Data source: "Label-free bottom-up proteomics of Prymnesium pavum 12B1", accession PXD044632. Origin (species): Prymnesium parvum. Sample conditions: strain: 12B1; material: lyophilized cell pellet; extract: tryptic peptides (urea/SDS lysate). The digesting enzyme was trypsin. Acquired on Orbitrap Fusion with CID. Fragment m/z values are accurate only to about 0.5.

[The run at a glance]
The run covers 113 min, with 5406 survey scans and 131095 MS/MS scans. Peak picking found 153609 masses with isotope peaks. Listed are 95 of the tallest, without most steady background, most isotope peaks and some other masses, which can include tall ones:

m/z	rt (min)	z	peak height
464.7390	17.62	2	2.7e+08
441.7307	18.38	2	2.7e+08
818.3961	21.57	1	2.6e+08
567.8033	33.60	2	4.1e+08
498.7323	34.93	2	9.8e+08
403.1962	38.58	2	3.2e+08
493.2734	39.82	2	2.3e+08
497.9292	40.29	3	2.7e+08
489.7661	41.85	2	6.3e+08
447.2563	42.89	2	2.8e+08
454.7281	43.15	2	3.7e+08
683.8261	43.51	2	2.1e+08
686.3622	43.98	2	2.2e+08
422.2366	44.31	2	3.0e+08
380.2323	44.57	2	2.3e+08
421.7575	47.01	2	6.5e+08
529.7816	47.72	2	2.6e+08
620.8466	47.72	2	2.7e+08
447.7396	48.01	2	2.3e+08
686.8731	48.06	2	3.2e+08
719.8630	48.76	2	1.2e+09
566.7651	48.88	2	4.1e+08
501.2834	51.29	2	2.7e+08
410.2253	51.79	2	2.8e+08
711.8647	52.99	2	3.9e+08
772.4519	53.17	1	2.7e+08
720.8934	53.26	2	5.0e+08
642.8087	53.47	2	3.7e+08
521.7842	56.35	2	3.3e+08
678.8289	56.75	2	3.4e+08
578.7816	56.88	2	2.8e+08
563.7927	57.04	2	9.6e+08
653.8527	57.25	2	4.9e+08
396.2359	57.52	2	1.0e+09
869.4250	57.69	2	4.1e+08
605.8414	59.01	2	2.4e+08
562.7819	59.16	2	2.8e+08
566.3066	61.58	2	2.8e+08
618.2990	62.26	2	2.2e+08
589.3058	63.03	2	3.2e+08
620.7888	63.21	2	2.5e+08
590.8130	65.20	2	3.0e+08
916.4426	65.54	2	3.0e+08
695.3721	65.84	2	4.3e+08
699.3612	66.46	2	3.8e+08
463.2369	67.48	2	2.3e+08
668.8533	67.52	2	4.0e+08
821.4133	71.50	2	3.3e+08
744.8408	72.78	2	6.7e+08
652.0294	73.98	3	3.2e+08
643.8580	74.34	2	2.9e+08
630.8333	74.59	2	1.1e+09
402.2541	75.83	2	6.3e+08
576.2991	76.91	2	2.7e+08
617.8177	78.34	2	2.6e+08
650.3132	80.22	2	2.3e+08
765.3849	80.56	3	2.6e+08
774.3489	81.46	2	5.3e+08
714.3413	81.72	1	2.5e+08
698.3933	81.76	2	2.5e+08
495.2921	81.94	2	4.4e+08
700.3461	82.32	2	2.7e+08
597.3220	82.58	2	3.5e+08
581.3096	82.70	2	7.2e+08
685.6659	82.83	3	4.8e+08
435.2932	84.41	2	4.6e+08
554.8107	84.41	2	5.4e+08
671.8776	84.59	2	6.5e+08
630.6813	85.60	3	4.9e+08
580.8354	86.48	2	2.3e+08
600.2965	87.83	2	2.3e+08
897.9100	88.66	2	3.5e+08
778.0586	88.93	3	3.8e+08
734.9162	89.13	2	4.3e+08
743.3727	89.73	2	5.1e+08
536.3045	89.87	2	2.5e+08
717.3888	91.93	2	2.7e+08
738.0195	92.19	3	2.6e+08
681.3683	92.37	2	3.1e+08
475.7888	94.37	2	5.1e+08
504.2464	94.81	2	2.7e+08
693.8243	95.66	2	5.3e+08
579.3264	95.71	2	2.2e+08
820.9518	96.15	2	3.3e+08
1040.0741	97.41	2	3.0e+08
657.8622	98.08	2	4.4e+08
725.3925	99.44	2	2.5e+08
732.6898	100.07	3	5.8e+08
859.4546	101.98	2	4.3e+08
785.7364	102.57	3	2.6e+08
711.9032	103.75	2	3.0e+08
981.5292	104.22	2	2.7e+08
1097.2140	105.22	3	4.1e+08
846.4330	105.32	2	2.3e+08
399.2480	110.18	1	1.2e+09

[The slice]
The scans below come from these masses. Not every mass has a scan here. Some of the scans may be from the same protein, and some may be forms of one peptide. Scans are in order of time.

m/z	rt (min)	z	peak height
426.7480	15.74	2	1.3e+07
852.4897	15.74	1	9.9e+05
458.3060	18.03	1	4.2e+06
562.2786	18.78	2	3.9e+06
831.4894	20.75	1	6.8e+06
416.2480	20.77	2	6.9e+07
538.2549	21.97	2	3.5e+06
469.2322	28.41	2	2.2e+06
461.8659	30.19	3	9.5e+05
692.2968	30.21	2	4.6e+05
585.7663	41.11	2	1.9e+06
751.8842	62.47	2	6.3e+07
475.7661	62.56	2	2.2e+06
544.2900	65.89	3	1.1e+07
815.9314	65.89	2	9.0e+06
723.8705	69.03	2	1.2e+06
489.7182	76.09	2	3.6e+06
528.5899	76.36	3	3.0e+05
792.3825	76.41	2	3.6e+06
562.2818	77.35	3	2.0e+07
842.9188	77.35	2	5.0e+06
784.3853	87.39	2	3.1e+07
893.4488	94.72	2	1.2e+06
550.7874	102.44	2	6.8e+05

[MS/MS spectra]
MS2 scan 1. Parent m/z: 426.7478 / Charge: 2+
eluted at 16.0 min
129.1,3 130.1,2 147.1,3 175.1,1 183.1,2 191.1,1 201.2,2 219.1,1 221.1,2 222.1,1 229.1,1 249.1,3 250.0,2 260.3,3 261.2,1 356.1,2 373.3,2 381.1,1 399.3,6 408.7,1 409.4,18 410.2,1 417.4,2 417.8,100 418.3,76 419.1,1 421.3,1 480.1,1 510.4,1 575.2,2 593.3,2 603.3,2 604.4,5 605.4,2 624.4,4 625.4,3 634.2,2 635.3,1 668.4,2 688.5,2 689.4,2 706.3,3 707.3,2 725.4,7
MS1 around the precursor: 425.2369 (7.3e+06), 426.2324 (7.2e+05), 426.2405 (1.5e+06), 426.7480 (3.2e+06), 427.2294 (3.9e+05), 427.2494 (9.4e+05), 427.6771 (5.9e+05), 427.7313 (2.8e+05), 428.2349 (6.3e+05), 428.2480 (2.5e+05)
Peak assignments:
y1-H2O	129.1
y1	147.1
a2	201.2
y2	260.3
y3	373.3
precursor-H2O²⁺	417.8
y5	624.4
b6	706.3
Rank 1: EVNHILK
Confidence: confident, 99%
Source protein: Glycerol-3-phosphate dehydrogenase [NAD(+)] (AB1Y20_005393, A0AB34J407)

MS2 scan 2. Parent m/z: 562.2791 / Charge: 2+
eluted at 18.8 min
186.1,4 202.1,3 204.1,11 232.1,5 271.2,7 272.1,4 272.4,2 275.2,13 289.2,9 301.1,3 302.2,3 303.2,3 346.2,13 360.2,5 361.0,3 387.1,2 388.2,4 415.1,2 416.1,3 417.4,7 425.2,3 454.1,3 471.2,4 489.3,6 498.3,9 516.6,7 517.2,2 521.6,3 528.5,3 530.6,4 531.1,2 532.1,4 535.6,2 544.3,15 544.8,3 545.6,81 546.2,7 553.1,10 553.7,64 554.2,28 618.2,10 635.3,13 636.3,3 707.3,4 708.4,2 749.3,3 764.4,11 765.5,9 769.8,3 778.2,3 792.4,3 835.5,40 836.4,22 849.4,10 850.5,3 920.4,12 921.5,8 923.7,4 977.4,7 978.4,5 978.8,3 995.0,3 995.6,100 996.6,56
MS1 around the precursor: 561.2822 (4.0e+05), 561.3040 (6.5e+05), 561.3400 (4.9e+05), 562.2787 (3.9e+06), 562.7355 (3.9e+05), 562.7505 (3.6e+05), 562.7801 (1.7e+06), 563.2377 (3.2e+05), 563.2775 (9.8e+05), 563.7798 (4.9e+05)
Peak assignments:
y2-H2O	186.1
y2	204.1
b2-H2O	271.2
y3	275.2
b2	289.2
y4	346.2
b3	360.2
y5	417.4
b4-H2O	471.2
y10²⁺	498.3
precursor-H2O²⁺	553.7
precursor-NH3²⁺	554.2
y7-NH3	618.2
y7	635.3
y7 iso1	636.3
b6	707.3
b6 iso1	708.4
y8	764.4
y9	835.5
y9 iso1	836.4
b8	849.4
b8 iso1	850.5
b9	920.4
b9 iso1	921.5
y10	995.6
y10 iso1	996.6
Rank 1: KC[Carbamidomethyl]AEAFAAAGK
Confidence: confident, 99%
Source protein: Glycerol-3-phosphate dehydrogenase [NAD(+)] (AB1Y20_005393, A0AB34J407)

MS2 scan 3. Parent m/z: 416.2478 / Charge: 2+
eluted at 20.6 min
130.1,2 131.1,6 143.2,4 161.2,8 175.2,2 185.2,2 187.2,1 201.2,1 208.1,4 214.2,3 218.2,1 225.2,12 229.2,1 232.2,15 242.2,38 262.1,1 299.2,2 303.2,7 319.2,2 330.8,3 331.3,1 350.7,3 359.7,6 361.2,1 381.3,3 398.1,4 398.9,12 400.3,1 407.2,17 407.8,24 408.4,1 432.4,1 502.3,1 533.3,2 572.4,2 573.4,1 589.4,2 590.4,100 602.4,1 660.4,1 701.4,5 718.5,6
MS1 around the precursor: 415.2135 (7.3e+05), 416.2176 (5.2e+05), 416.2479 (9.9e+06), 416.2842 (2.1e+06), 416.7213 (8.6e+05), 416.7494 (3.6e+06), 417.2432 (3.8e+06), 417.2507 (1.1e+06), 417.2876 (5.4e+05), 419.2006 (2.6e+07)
Peak assignments:
a2	214.2
b2-NH3	225.2
b2	242.2
y3	319.2
y7-H2O²⁺	350.7
y7²⁺	359.7
precursor-H2O²⁺	407.2
y5	533.3
y6-H2O	572.4
y6	590.4
y7-NH3	701.4
y7	718.5
Rank 1: LQGTLTAK
Confidence: confident, 99%
Source protein: Glycerol-3-phosphate dehydrogenase [NAD(+)] (AB1Y20_005393, A0AB34J407)

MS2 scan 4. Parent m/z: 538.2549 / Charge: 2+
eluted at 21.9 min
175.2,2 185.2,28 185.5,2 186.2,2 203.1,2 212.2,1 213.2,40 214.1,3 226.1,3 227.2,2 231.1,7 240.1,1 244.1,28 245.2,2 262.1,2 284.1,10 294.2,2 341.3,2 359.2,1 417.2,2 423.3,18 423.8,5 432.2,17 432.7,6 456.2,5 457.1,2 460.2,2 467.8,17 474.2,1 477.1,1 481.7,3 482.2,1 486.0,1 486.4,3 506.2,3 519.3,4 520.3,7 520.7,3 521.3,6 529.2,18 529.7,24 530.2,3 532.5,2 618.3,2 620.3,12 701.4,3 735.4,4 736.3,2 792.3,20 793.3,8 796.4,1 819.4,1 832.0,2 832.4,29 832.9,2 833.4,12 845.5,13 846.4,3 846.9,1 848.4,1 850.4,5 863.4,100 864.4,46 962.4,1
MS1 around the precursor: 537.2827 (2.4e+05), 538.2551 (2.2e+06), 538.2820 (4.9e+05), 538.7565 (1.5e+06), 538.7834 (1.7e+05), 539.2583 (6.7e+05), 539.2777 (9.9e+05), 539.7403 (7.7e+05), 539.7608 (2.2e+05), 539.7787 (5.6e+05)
Peak assignments:
a2	185.2
b2	213.2
y2-H2O	226.1
y2	244.1
b3	284.1
b4	341.3
y3	359.2
y8-H2O²⁺	423.3
y8²⁺	432.2
b5	456.2
b5 iso1	457.1
y9²⁺	481.7
y4	519.3
precursor-H2O²⁺	529.2
y5	620.3
y6	735.4
y6 iso1	736.3
y7	792.3
y7 iso1	793.3
b8	832.4
y8	863.4
y8 iso1	864.4
Rank 1: LVAGDTC[Carbamidomethyl]DPK
Confidence: confident, 99%
Source protein: VPS10 domain-containing protein (AB1Y20_009167, A0AB34K329)

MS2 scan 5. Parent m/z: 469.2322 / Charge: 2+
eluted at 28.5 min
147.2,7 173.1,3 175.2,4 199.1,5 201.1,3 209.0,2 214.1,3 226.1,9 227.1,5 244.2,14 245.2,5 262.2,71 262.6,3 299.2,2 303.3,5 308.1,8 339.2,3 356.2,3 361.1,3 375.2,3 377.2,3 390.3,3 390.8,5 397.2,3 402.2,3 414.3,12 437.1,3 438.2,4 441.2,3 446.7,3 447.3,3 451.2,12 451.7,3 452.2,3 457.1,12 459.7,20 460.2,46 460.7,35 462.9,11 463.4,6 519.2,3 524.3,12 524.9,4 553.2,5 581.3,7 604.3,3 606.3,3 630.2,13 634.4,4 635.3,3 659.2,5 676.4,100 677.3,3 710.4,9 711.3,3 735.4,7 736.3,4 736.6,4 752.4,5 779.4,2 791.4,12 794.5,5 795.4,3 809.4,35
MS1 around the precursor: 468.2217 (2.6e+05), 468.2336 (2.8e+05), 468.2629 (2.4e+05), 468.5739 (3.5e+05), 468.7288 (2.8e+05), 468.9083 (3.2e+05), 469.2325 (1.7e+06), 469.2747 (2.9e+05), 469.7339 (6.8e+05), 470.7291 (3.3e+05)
Peak assignments:
y1	147.2
y2-H2O	244.2
y2	262.2
b3	299.2
y3	377.2
b4-NH3	397.2
b4	414.3
precursor-H2O²⁺	460.2
y4	524.3
b6	676.4
b6 iso1	677.3
y6	752.4
b7	791.4
y7	809.4
Rank 1: KGIDFDDK
Confidence: confident, 99%
Source protein: Glycerol-3-phosphate dehydrogenase [NAD(+)] (AB1Y20_005393, A0AB34J407)

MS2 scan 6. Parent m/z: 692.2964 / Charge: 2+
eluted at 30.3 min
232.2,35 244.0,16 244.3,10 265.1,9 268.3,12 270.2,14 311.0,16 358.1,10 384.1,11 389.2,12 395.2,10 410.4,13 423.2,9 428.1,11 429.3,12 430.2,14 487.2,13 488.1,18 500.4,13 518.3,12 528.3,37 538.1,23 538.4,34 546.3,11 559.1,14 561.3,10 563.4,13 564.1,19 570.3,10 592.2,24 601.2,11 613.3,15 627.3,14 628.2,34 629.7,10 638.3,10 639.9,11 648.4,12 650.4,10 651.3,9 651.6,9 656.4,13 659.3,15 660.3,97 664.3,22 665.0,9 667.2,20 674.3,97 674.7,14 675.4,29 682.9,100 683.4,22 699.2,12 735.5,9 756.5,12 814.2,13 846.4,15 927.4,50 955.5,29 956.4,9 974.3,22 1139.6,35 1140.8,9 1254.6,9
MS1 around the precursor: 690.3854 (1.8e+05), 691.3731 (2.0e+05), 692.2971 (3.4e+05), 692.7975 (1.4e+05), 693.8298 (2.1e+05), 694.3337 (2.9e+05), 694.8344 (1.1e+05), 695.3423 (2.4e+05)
Peak assignments:
b2	311.0
b3 or y7-H2O²⁺	410.4
y9-H2O²⁺	528.3
precursor-H2O²⁺	682.9
y8	974.3
Rank 1: M[Oxidation]YVHEEM[Oxidation]IDGK
Confidence: tentative, 60%
Source protein: Glycerol-3-phosphate dehydrogenase [NAD(+)] (AB1Y20_005393, A0AB34J407), if the peptide is right

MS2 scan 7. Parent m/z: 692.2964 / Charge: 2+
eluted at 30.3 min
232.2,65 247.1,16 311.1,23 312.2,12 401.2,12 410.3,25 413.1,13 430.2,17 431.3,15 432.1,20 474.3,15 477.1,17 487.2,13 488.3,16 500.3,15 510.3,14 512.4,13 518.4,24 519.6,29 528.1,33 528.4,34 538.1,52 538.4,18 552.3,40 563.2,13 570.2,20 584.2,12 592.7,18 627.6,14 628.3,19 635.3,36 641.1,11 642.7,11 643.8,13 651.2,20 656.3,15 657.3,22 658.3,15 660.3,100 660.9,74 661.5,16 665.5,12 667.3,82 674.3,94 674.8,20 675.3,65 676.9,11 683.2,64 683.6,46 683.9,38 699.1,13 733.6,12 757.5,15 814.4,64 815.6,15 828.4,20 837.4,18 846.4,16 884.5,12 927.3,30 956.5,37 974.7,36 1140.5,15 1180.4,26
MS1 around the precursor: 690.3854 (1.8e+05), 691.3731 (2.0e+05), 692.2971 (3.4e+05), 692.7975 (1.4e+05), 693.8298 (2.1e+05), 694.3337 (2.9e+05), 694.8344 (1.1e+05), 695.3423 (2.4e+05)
Peak assignments:
b2	311.1
b3	410.3
y4	432.1
precursor-H2O²⁺	683.2
y7	837.4
y8	974.7
b9	1180.4
Rank 1: M[Oxidation]YVHEEM[Oxidation]IDGK
Confidence: confident, 98%
Source protein: Glycerol-3-phosphate dehydrogenase [NAD(+)] (AB1Y20_005393, A0AB34J407)

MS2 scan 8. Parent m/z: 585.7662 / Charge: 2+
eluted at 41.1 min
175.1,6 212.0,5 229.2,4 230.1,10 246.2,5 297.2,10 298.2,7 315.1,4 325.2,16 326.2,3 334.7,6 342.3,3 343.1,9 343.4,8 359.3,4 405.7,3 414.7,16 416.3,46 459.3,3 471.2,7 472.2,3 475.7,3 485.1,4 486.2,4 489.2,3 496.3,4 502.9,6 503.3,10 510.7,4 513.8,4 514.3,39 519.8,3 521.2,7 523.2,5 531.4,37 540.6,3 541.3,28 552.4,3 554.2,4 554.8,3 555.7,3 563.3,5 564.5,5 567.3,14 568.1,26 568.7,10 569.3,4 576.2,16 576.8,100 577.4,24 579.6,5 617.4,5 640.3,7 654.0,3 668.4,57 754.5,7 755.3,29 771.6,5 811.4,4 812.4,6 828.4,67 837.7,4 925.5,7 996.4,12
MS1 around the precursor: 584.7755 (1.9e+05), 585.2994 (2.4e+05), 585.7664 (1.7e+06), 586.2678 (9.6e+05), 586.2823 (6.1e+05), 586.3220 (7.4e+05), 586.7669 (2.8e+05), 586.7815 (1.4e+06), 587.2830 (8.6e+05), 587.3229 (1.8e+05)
Peak assignments:
y1	175.1
b2-H2O	212.0
y2-NH3	229.2
b2	230.1
y2	246.2
a3	315.1
b3-H2O	325.2
y6²⁺	334.7
y3-NH3	342.3
b3	343.1
y3	359.3
y7²⁺	414.7
y4	416.3
b4	503.3
y5	531.4
precursor-H2O²⁺	576.8
b5	640.3
y6	668.4
b6	755.3
y7-NH3	811.4
b7	812.4
y7	828.4
b8	925.5
b9	996.4
Rank 1: [Formyl]-NSLC[Carbamidomethyl]HDGLAR
Confidence: fairly confident, 85%
Source protein: 40S ribosomal protein S12 (AB1Y20_003893, A0AB34J5X5)

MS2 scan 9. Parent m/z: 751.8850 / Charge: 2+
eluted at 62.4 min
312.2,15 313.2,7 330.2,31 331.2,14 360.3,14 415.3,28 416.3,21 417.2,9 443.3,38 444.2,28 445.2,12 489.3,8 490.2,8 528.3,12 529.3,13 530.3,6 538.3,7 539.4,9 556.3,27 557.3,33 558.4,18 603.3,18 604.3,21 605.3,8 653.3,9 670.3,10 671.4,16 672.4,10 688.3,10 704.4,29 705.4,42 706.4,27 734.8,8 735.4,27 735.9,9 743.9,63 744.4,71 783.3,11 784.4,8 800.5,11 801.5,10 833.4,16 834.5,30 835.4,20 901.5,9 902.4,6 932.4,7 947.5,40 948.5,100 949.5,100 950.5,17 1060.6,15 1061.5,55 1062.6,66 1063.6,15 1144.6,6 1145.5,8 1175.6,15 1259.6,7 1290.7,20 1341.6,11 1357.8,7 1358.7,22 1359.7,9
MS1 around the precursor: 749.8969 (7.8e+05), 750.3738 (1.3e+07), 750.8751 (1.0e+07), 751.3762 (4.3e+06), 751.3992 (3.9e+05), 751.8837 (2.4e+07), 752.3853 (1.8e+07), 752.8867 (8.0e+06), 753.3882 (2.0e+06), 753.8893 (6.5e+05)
Peak assignments:
b3-H2O	312.2
b3	330.2
y3	360.3
a4	415.3
b4	443.3
y4	489.3
a5	528.3
b5-H2O	538.3
b5-NH3	539.4
b5	556.3
y5	603.3
b6-NH3	653.3
b6	670.3
y6	704.4
y7	833.4
y8	947.5
y9	1060.6
Rank 1: LTDIINETNENVK
Confidence: confident, 99%
Source protein: Glycerol-3-phosphate dehydrogenase [NAD(+)] (AB1Y20_005393, A0AB34J407)

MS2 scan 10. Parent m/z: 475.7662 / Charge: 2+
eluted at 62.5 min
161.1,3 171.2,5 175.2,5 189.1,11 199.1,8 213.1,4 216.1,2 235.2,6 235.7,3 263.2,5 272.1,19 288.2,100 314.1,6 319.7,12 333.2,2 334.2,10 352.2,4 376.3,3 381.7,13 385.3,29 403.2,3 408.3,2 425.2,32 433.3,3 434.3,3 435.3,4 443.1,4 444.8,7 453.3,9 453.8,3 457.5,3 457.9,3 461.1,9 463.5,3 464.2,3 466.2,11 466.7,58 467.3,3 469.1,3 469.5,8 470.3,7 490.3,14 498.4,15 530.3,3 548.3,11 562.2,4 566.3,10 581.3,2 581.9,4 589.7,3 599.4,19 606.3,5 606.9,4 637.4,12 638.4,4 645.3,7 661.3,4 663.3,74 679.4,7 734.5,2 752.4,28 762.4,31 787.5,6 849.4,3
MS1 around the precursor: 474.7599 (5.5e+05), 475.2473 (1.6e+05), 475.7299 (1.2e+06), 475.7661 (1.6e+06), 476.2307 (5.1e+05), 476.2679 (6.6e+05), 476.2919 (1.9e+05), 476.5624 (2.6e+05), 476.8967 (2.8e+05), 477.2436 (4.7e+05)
Peak assignments:
a2	161.1
b2-H2O	171.2
y1	175.2
b2	189.1
y2	272.1
b3-H2O	334.2
b3	352.2
y6²⁺	381.7
y3	385.3
y7²⁺	425.2
b4-H2O	435.3
b4	453.3
precursor-H2O²⁺	466.7
y4	498.4
b5-H2O	548.3
b5	566.3
y5	599.4
b6-H2O	661.3
b6	679.4
y6	762.4
y7	849.4
Rank 1: TSYTLLPR
Confidence: confident, 99%
Source protein: VPS10 domain-containing protein (AB1Y20_009167, A0AB34K329)

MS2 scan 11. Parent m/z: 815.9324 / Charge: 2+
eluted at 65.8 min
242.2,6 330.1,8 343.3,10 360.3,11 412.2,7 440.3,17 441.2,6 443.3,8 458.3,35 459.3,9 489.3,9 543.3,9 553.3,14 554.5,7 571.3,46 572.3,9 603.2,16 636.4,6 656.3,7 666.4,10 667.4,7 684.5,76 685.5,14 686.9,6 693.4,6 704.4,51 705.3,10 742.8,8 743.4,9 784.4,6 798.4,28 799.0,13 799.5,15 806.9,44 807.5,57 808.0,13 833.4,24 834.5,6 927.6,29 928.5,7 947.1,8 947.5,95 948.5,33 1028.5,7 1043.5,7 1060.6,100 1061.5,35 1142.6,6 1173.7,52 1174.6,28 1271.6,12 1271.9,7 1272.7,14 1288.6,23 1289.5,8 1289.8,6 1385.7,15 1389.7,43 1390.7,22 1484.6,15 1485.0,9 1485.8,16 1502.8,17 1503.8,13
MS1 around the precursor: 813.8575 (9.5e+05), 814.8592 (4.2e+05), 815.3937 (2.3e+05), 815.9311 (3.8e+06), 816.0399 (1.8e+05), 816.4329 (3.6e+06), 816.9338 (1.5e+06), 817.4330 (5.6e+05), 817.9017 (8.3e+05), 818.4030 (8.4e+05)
Against scan 9, this peptide measures about 128.09 Da heavier. Recurring here: that scan's y3, y4, y5, y6, y7, y8 and y9. Moved by the same mass: that scan's b3 to 458.3 (b4 here), b4 to 571.3 (b5 here), b5 to 684.5 (b6 here), b6 to 798.4 (b7 here).
Peak assignments:
b2	242.2
b3	343.3
y3	360.3
b4-H2O	440.3
b4	458.3
b4 iso1	459.3
y4	489.3
a5	543.3
b5-H2O	553.3
b5	571.3
b5 iso1	572.3
y5	603.2
a6	656.3
b6-H2O	666.4
b6	684.5
b6 iso1	685.5
b12²⁺	693.4
y6	704.4
y6 iso1	705.3
b13²⁺ or y13-H2O²⁺	742.8
b7	798.4
precursor-H2O²⁺	806.9
y7	833.4
y7 iso1	834.5
b8	927.6
b8 iso1	928.5
y8	947.5
y8 iso1	948.5
b9	1028.5
y9-NH3	1043.5
y9	1060.6
y9 iso1	1061.5
b10	1142.6
y10	1173.7
y10 iso1	1174.6
b11	1271.6
y11	1288.6
y11 iso1	1289.5
b12	1385.7
y12	1389.7
y12 iso1	1390.7
y13-NH3	1485.8
y13	1502.8
y13 iso1	1503.8
Rank 1: KLTDIINETNENVK
Confidence: confident, 99%
Source protein: Glycerol-3-phosphate dehydrogenase [NAD(+)] (AB1Y20_005393, A0AB34J407)

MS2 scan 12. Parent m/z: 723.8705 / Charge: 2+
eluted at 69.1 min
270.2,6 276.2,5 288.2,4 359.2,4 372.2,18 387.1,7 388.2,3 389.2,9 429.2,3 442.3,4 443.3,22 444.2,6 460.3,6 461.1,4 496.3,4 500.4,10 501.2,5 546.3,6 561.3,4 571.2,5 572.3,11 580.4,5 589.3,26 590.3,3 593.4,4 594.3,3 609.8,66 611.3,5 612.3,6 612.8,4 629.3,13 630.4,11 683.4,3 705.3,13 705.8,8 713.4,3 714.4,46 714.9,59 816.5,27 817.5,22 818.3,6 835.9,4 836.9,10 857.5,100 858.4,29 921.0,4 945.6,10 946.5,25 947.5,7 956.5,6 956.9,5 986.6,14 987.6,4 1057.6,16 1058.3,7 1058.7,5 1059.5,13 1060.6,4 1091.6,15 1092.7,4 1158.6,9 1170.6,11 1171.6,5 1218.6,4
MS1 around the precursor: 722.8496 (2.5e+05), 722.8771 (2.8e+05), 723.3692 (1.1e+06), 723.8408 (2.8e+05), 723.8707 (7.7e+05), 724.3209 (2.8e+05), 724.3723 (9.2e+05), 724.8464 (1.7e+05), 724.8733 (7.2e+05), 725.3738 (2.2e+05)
Peak assignments:
y2-H2O	270.2
b2	276.2
y2	288.2
y3	359.2
b3-NH3	372.2
b3	389.2
b4-H2O	442.3
b4-NH3	443.3
b4-NH3 iso1	444.2
b4	460.3
a5	561.3
b5-NH3	572.3
b5	589.3
b5 iso1	590.3
precursor-H2O²⁺	714.4
a8	816.5
y8	857.5
y8 iso1	858.4
y9	986.6
y9 iso1	987.6
y10	1057.6
b11	1158.6
y11	1170.6
y11 iso1	1171.6
Rank 1: QFLAEPGTQDAIR via the M+1 peak
Confidence: confident, 99%
Source protein: Peptidylprolyl isomerase (AB1Y20_016805, A0AB34IAT0)

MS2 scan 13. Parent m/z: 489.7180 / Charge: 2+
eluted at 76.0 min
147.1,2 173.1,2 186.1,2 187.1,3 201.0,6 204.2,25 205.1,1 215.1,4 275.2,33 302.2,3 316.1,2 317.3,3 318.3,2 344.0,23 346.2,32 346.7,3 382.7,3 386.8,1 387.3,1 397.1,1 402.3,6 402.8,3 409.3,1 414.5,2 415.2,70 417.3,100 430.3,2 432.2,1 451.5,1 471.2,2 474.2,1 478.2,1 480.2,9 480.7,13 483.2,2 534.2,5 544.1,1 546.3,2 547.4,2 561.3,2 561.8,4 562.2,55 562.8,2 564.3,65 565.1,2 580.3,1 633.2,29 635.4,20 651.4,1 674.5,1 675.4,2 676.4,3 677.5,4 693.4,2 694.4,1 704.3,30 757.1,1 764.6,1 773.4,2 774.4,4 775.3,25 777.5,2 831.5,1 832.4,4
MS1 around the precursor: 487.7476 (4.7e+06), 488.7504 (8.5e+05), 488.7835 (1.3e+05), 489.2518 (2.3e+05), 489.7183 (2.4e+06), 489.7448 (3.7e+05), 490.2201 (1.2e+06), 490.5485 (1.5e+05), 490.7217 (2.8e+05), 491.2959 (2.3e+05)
Relative to scan 2, this peptide measures about 145.12 Da lighter. The peaks in common include scan 2's y2, y3, y4, y5 and y7. Moved by the same mass: scan 2's b3 to 215.1 (b2 here), b6 to 562.2 (b5 here), b8 to 704.3 (b7 here), b9 to 775.3 (b8 here).
Peak assignments:
y2-H2O	186.1
y2	204.2
b2	215.1
y3	275.2
a3	316.1
b3	344.0
y4	346.2
y8²⁺	382.7
b4	415.2
y5	417.3
precursor-H2O²⁺	480.7
b5	562.2
y6	564.3
b6	633.2
y7	635.4
a7	676.4
b7	704.3
b8	775.3
b9	832.4
Rank 1: C[Pyro-carbamidomethyl]AEAFAAAGK
Confidence: leaning, 75%
Source protein: Glycerol-3-phosphate dehydrogenase [NAD(+)] (AB1Y20_005393, A0AB34J407), if the peptide is right

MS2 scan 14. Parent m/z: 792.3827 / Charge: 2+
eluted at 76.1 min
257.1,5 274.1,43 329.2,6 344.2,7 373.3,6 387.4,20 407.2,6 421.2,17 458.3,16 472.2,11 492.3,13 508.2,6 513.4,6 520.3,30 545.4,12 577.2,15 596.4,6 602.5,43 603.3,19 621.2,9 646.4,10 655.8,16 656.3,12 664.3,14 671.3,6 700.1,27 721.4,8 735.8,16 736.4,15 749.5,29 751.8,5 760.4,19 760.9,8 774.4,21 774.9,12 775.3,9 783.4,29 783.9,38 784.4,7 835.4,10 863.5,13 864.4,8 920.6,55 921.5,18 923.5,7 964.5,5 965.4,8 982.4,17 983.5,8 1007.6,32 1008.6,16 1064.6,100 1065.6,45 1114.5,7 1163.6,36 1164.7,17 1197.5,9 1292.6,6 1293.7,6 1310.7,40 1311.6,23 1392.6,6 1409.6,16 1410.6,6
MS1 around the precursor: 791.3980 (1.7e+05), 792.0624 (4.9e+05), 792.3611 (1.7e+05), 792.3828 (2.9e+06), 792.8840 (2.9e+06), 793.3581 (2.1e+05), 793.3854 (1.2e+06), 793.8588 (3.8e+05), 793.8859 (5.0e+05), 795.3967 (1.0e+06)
Peak assignments:
b2	274.1
y3	387.4
b3	421.2
y4	458.3
a4	492.3
b4	520.3
y5	545.4
b5	577.2
y6	602.5
y6 iso1	603.3
b6-H2O	646.4
y13²⁺	655.8
b6	664.3
b7	721.4
y14²⁺	735.8
y7	749.5
precursor-H2O²⁺	783.4
b8	835.4
y8	863.5
y8 iso1	864.4
y9	920.6
y9 iso1	921.5
b9-H2O	964.5
b9-NH3	965.4
b9	982.4
b9 iso1	983.5
y10	1007.6
y10 iso1	1008.6
y11	1064.6
y11 iso1	1065.6
y12	1163.6
y12 iso1	1164.7
b12	1197.5
y13	1310.7
y13 iso1	1311.6
b14-NH3	1392.6
b14	1409.6
b14 iso1	1410.6
Rank 1: IC[Carbamidomethyl]M[Oxidation]VGSGNFGSALVR
Confidence: confident, 99%
Source protein: Glycerol-3-phosphate dehydrogenase [NAD(+)] (AB1Y20_005393, A0AB34J407)

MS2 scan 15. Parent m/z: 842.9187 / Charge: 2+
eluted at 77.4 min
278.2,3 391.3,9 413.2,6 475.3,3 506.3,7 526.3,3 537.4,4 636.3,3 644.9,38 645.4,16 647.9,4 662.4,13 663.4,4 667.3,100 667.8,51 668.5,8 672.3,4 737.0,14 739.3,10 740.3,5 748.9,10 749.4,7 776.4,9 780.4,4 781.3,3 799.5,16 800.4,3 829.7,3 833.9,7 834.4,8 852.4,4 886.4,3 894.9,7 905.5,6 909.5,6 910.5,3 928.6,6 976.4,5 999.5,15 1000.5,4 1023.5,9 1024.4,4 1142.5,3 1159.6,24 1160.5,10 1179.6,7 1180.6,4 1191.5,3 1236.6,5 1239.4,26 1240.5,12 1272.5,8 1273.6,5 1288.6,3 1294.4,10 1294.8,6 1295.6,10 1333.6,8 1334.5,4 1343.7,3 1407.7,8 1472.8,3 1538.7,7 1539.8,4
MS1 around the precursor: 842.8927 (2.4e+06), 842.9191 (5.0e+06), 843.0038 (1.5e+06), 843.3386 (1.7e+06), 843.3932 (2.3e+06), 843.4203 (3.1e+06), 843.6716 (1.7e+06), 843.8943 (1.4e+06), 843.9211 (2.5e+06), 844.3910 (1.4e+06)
Peak assignments:
y2	278.2
y3	391.3
b4	413.2
y4	506.3
b5	526.3
y6-NH3	645.4
y6	662.4
y6 iso1	663.4
y12²⁺	672.3
y13²⁺	737.0
b7-H2O	739.3
b7-H2O iso1	740.3
y7	799.5
y7 iso1	800.4
precursor-H2O²⁺	833.9
b8	886.4
y8	928.6
y9	999.5
y9 iso1	1000.5
b9	1023.5
b9 iso1	1024.4
y10-NH3	1142.5
y10	1159.6
y10 iso1	1160.5
b11	1179.6
b11 iso1	1180.6
y11	1272.5
y11 iso1	1273.6
b12	1294.8
y12	1343.7
b13	1407.7
y13	1472.8
b14	1538.7
b14 iso1	1539.8
Rank 1: LVEALC[Carbamidomethyl]AEHGVDLMK
Confidence: confident, 99%
Source protein: 40S ribosomal protein S12 (AB1Y20_003893, A0AB34J5X5)

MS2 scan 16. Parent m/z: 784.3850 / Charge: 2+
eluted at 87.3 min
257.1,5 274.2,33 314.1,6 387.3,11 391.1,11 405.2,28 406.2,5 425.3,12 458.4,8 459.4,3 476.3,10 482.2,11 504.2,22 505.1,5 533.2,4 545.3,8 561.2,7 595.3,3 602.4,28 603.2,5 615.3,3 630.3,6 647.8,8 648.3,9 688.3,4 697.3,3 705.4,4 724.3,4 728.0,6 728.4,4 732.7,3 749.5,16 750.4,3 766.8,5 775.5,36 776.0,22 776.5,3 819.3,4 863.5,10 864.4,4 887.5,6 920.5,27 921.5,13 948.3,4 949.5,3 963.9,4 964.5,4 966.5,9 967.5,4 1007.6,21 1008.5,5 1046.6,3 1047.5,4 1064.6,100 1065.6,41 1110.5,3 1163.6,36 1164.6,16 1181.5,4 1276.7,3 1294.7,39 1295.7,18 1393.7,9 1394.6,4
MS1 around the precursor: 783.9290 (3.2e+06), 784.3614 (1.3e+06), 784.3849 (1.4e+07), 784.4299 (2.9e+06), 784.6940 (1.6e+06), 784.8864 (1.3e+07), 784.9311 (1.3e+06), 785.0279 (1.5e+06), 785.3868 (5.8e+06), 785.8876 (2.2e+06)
Compared with scan 14, the neutral mass is about 16.00 Da lighter. The peaks in common include scan 14's y5, y6, y7, y8, y9, y10, y11 and y12. Moved by the same mass: that scan's b3 to 405.2, b4 to 504.2, b5 to 561.2, b6 to 648.3, b7 to 705.4.
Peak assignments:
b2 or y2	274.2
y3	387.3
b3	405.2
b3 iso1	406.2
y4	458.4
y4 iso1	459.4
a4	476.3
b4	504.2
b4 iso1	505.1
y5	545.3
b5	561.2
y6	602.4
y6 iso1	603.2
b6-H2O	630.3
y13²⁺	647.8
b6	648.3
b7	705.4
y14²⁺	728.0
y7	749.5
y7 iso1	750.4
precursor-H2O²⁺	775.5
b8	819.3
y8	863.5
y8 iso1	864.4
y9	920.5
y9 iso1	921.5
b9	966.5
b9 iso1	967.5
y10	1007.6
y10 iso1	1008.5
y11-H2O	1046.6
y11-NH3	1047.5
y11	1064.6
y11 iso1	1065.6
b11	1110.5
y12	1163.6
y12 iso1	1164.6
b12	1181.5
y13	1294.7
y13 iso1	1295.7
b14	1393.7
b14 iso1	1394.6
Rank 1: IC[Carbamidomethyl]MVGSGNFGSALVR
Confidence: confident, 99%
Source protein: Glycerol-3-phosphate dehydrogenase [NAD(+)] (AB1Y20_005393, A0AB34J407)

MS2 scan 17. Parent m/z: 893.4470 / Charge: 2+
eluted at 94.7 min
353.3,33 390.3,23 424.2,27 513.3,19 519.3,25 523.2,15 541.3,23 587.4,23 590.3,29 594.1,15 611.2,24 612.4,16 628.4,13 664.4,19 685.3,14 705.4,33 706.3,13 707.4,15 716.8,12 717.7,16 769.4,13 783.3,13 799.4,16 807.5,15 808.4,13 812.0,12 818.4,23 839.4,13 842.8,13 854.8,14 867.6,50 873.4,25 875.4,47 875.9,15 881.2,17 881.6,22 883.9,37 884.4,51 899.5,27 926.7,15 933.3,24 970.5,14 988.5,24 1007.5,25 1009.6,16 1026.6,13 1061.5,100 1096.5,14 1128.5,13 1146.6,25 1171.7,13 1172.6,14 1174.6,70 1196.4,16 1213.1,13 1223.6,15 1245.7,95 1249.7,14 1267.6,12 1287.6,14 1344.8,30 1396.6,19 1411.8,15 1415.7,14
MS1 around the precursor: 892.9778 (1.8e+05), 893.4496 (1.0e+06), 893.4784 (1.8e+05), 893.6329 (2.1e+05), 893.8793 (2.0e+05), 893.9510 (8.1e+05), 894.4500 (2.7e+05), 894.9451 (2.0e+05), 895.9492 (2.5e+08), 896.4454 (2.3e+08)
Peak assignments:
b3-H2O	353.3
y3	390.3
b4-H2O	424.2
a5	513.3
y4	519.3
b5-H2O	523.2
b5	541.3
y5	590.3
b6	612.4
y6	705.4
y6 iso1	706.3
b7-H2O	707.4
y7	818.4
precursor-H2O²⁺	884.4
y9	1061.5
y10	1174.6
y11	1245.7
b12-H2O	1249.7
b12	1267.6
y12	1344.8
b13	1396.6
y13	1415.7
Rank 1: EQLAVALQDLDAESQR
Confidence: confident, 99%
Source protein: Peptidylprolyl isomerase (AB1Y20_016805, A0AB34IAT0)

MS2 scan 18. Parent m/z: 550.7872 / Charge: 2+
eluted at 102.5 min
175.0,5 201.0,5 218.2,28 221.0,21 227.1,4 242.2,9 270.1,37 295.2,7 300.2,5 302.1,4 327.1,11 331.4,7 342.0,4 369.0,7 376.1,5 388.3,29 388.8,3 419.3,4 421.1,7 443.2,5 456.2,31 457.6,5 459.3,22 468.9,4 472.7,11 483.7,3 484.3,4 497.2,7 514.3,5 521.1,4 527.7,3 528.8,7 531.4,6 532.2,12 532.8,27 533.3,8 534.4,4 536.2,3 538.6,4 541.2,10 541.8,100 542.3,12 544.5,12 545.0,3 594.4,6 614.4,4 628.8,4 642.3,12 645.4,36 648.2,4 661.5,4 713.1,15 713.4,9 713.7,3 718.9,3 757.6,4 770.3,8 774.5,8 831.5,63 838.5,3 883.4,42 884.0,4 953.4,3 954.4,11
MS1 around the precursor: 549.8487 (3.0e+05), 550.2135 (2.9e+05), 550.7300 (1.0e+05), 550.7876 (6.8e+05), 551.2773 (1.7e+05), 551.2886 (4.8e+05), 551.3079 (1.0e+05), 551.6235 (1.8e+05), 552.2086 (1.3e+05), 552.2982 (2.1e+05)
Peak assignments:
y2	218.2
a2	242.2
b2	270.1
b3	327.1
y4	388.3
b4	456.2
y5	459.3
y9²⁺	472.7
precursor-H2O²⁺	541.8
b5	642.3
y6	645.4
b6	713.4
b7	770.3
y7	774.5
y8	831.5
b8	883.4
b9	954.4
Rank 1: [Formyl]-QLGEWAGLAK
Confidence: fairly confident, 90%
Source protein: 40S ribosomal protein S12 (AB1Y20_003893, A0AB34J5X5)

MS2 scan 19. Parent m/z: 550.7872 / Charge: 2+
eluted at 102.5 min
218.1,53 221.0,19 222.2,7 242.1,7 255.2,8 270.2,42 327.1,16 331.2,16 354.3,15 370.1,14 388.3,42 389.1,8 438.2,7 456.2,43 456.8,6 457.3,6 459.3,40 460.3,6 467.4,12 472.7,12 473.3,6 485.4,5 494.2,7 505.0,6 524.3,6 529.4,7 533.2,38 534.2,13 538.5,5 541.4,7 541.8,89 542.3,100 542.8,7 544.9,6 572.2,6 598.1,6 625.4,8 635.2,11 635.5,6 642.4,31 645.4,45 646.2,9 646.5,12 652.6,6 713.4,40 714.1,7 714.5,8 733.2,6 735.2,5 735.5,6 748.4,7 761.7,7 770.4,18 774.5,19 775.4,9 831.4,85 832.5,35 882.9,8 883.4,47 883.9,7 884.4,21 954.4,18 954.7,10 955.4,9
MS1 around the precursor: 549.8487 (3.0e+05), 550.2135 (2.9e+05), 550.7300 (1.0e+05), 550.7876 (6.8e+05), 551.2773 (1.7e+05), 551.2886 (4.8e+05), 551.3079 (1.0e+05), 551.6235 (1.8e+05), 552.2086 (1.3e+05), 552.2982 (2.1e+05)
Same precursor as scan 18 and at about the same time. Shared peaks include scan 18's b9, y2, y4, y5, y6, y7, y8 and y9²⁺.
Peak assignments:
y2	218.1
a2	242.1
b2	270.2
b3	327.1
y3	331.2
y4	388.3
b4-H2O	438.2
b4	456.2
y5	459.3
y5 iso1	460.3
y9²⁺	472.7
precursor-H2O²⁺	542.3
b5	642.4
y6	645.4
b6	713.4
b7	770.4
y7	774.5
y7 iso1	775.4
y8	831.4
y8 iso1	832.5
b8	883.4
b9	954.4
Rank 1: [Formyl]-QLGEWAGLAK
Confidence: fairly confident, 90%
Source protein: 40S ribosomal protein S12 (AB1Y20_003893, A0AB34J5X5)

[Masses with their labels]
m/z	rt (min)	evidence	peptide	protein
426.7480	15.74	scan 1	EVNHILK	Glycerol-3-phosphate dehydrogenase [NAD(+)] (A0AB34J407)
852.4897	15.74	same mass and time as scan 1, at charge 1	EVNHILK	Glycerol-3-phosphate dehydrogenase [NAD(+)] (A0AB34J407)
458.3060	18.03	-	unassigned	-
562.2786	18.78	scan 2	KC[Carbamidomethyl]AEAFAAAGK	Glycerol-3-phosphate dehydrogenase [NAD(+)] (A0AB34J407)
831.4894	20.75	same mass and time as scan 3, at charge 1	LQGTLTAK	Glycerol-3-phosphate dehydrogenase [NAD(+)] (A0AB34J407)
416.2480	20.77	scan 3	LQGTLTAK	Glycerol-3-phosphate dehydrogenase [NAD(+)] (A0AB34J407)
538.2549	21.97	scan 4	LVAGDTC[Carbamidomethyl]DPK	VPS10 domain-containing protein (A0AB34K329)
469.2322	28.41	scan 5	KGIDFDDK	Glycerol-3-phosphate dehydrogenase [NAD(+)] (A0AB34J407)
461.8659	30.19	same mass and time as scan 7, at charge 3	M[Oxidation]YVHEEM[Oxidation]IDGK	Glycerol-3-phosphate dehydrogenase [NAD(+)] (A0AB34J407)
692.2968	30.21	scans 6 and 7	M[Oxidation]YVHEEM[Oxidation]IDGK	Glycerol-3-phosphate dehydrogenase [NAD(+)] (A0AB34J407)
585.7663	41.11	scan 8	[Formyl]-NSLC[Carbamidomethyl]HDGLAR	40S ribosomal protein S12 (A0AB34J5X5)
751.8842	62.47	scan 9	LTDIINETNENVK	Glycerol-3-phosphate dehydrogenase [NAD(+)] (A0AB34J407)
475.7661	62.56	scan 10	TSYTLLPR	VPS10 domain-containing protein (A0AB34K329)
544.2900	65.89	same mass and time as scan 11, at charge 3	KLTDIINETNENVK	Glycerol-3-phosphate dehydrogenase [NAD(+)] (A0AB34J407)
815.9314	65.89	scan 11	KLTDIINETNENVK	Glycerol-3-phosphate dehydrogenase [NAD(+)] (A0AB34J407)
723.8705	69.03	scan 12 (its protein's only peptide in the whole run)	QFLAEPGTQDAIR via the M+1 peak	Peptidylprolyl isomerase (A0AB34IAT0) (rests on one peptide)
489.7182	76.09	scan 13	C[Pyro-carbamidomethyl]AEAFAAAGK (uncertain)	Glycerol-3-phosphate dehydrogenase [NAD(+)] (A0AB34J407), if the peptide is right
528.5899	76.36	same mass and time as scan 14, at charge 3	IC[Carbamidomethyl]M[Oxidation]VGSGNFGSALVR	Glycerol-3-phosphate dehydrogenase [NAD(+)] (A0AB34J407)
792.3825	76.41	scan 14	IC[Carbamidomethyl]M[Oxidation]VGSGNFGSALVR	Glycerol-3-phosphate dehydrogenase [NAD(+)] (A0AB34J407)
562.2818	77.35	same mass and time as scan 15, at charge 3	LVEALC[Carbamidomethyl]AEHGVDLMK	40S ribosomal protein S12 (A0AB34J5X5)
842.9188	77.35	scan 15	LVEALC[Carbamidomethyl]AEHGVDLMK	40S ribosomal protein S12 (A0AB34J5X5)
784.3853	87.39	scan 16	IC[Carbamidomethyl]MVGSGNFGSALVR	Glycerol-3-phosphate dehydrogenase [NAD(+)] (A0AB34J407)
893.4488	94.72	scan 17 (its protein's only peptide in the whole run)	EQLAVALQDLDAESQR	Peptidylprolyl isomerase (A0AB34IAT0) (rests on one peptide)
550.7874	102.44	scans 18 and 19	[Formyl]-QLGEWAGLAK	40S ribosomal protein S12 (A0AB34J5X5)

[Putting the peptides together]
- Scans 1, 2, 3, 5, 7, 9, 11, 14 and 16: 8 peptides of Glycerol-3-phosphate dehydrogenase [NAD(+)] (AB1Y20_005393, A0AB34J407). These scans cover residues 25-39, 57-81, 139-146, 292-302 and 319-333 of its 365 residues. Scans 6 and 13 may belong here too.
- Scans 4 and 10: 2 peptides of VPS10 domain-containing protein (AB1Y20_009167, A0AB34K329). These scans cover residues 231-238 and 659-668 of its 827 residues.
- Scans 8, 15, 18 and 19: 3 peptides of 40S ribosomal protein S12 (AB1Y20_003893, A0AB34J5X5). These scans cover residues 35-44, 75-89 and 95-104 of its 142 residues.
- Scans 12 and 17: 2 peptides of Peptidylprolyl isomerase (AB1Y20_016805, A0AB34IAT0). These scans cover residues 15-27 and 54-69 of its 352 residues.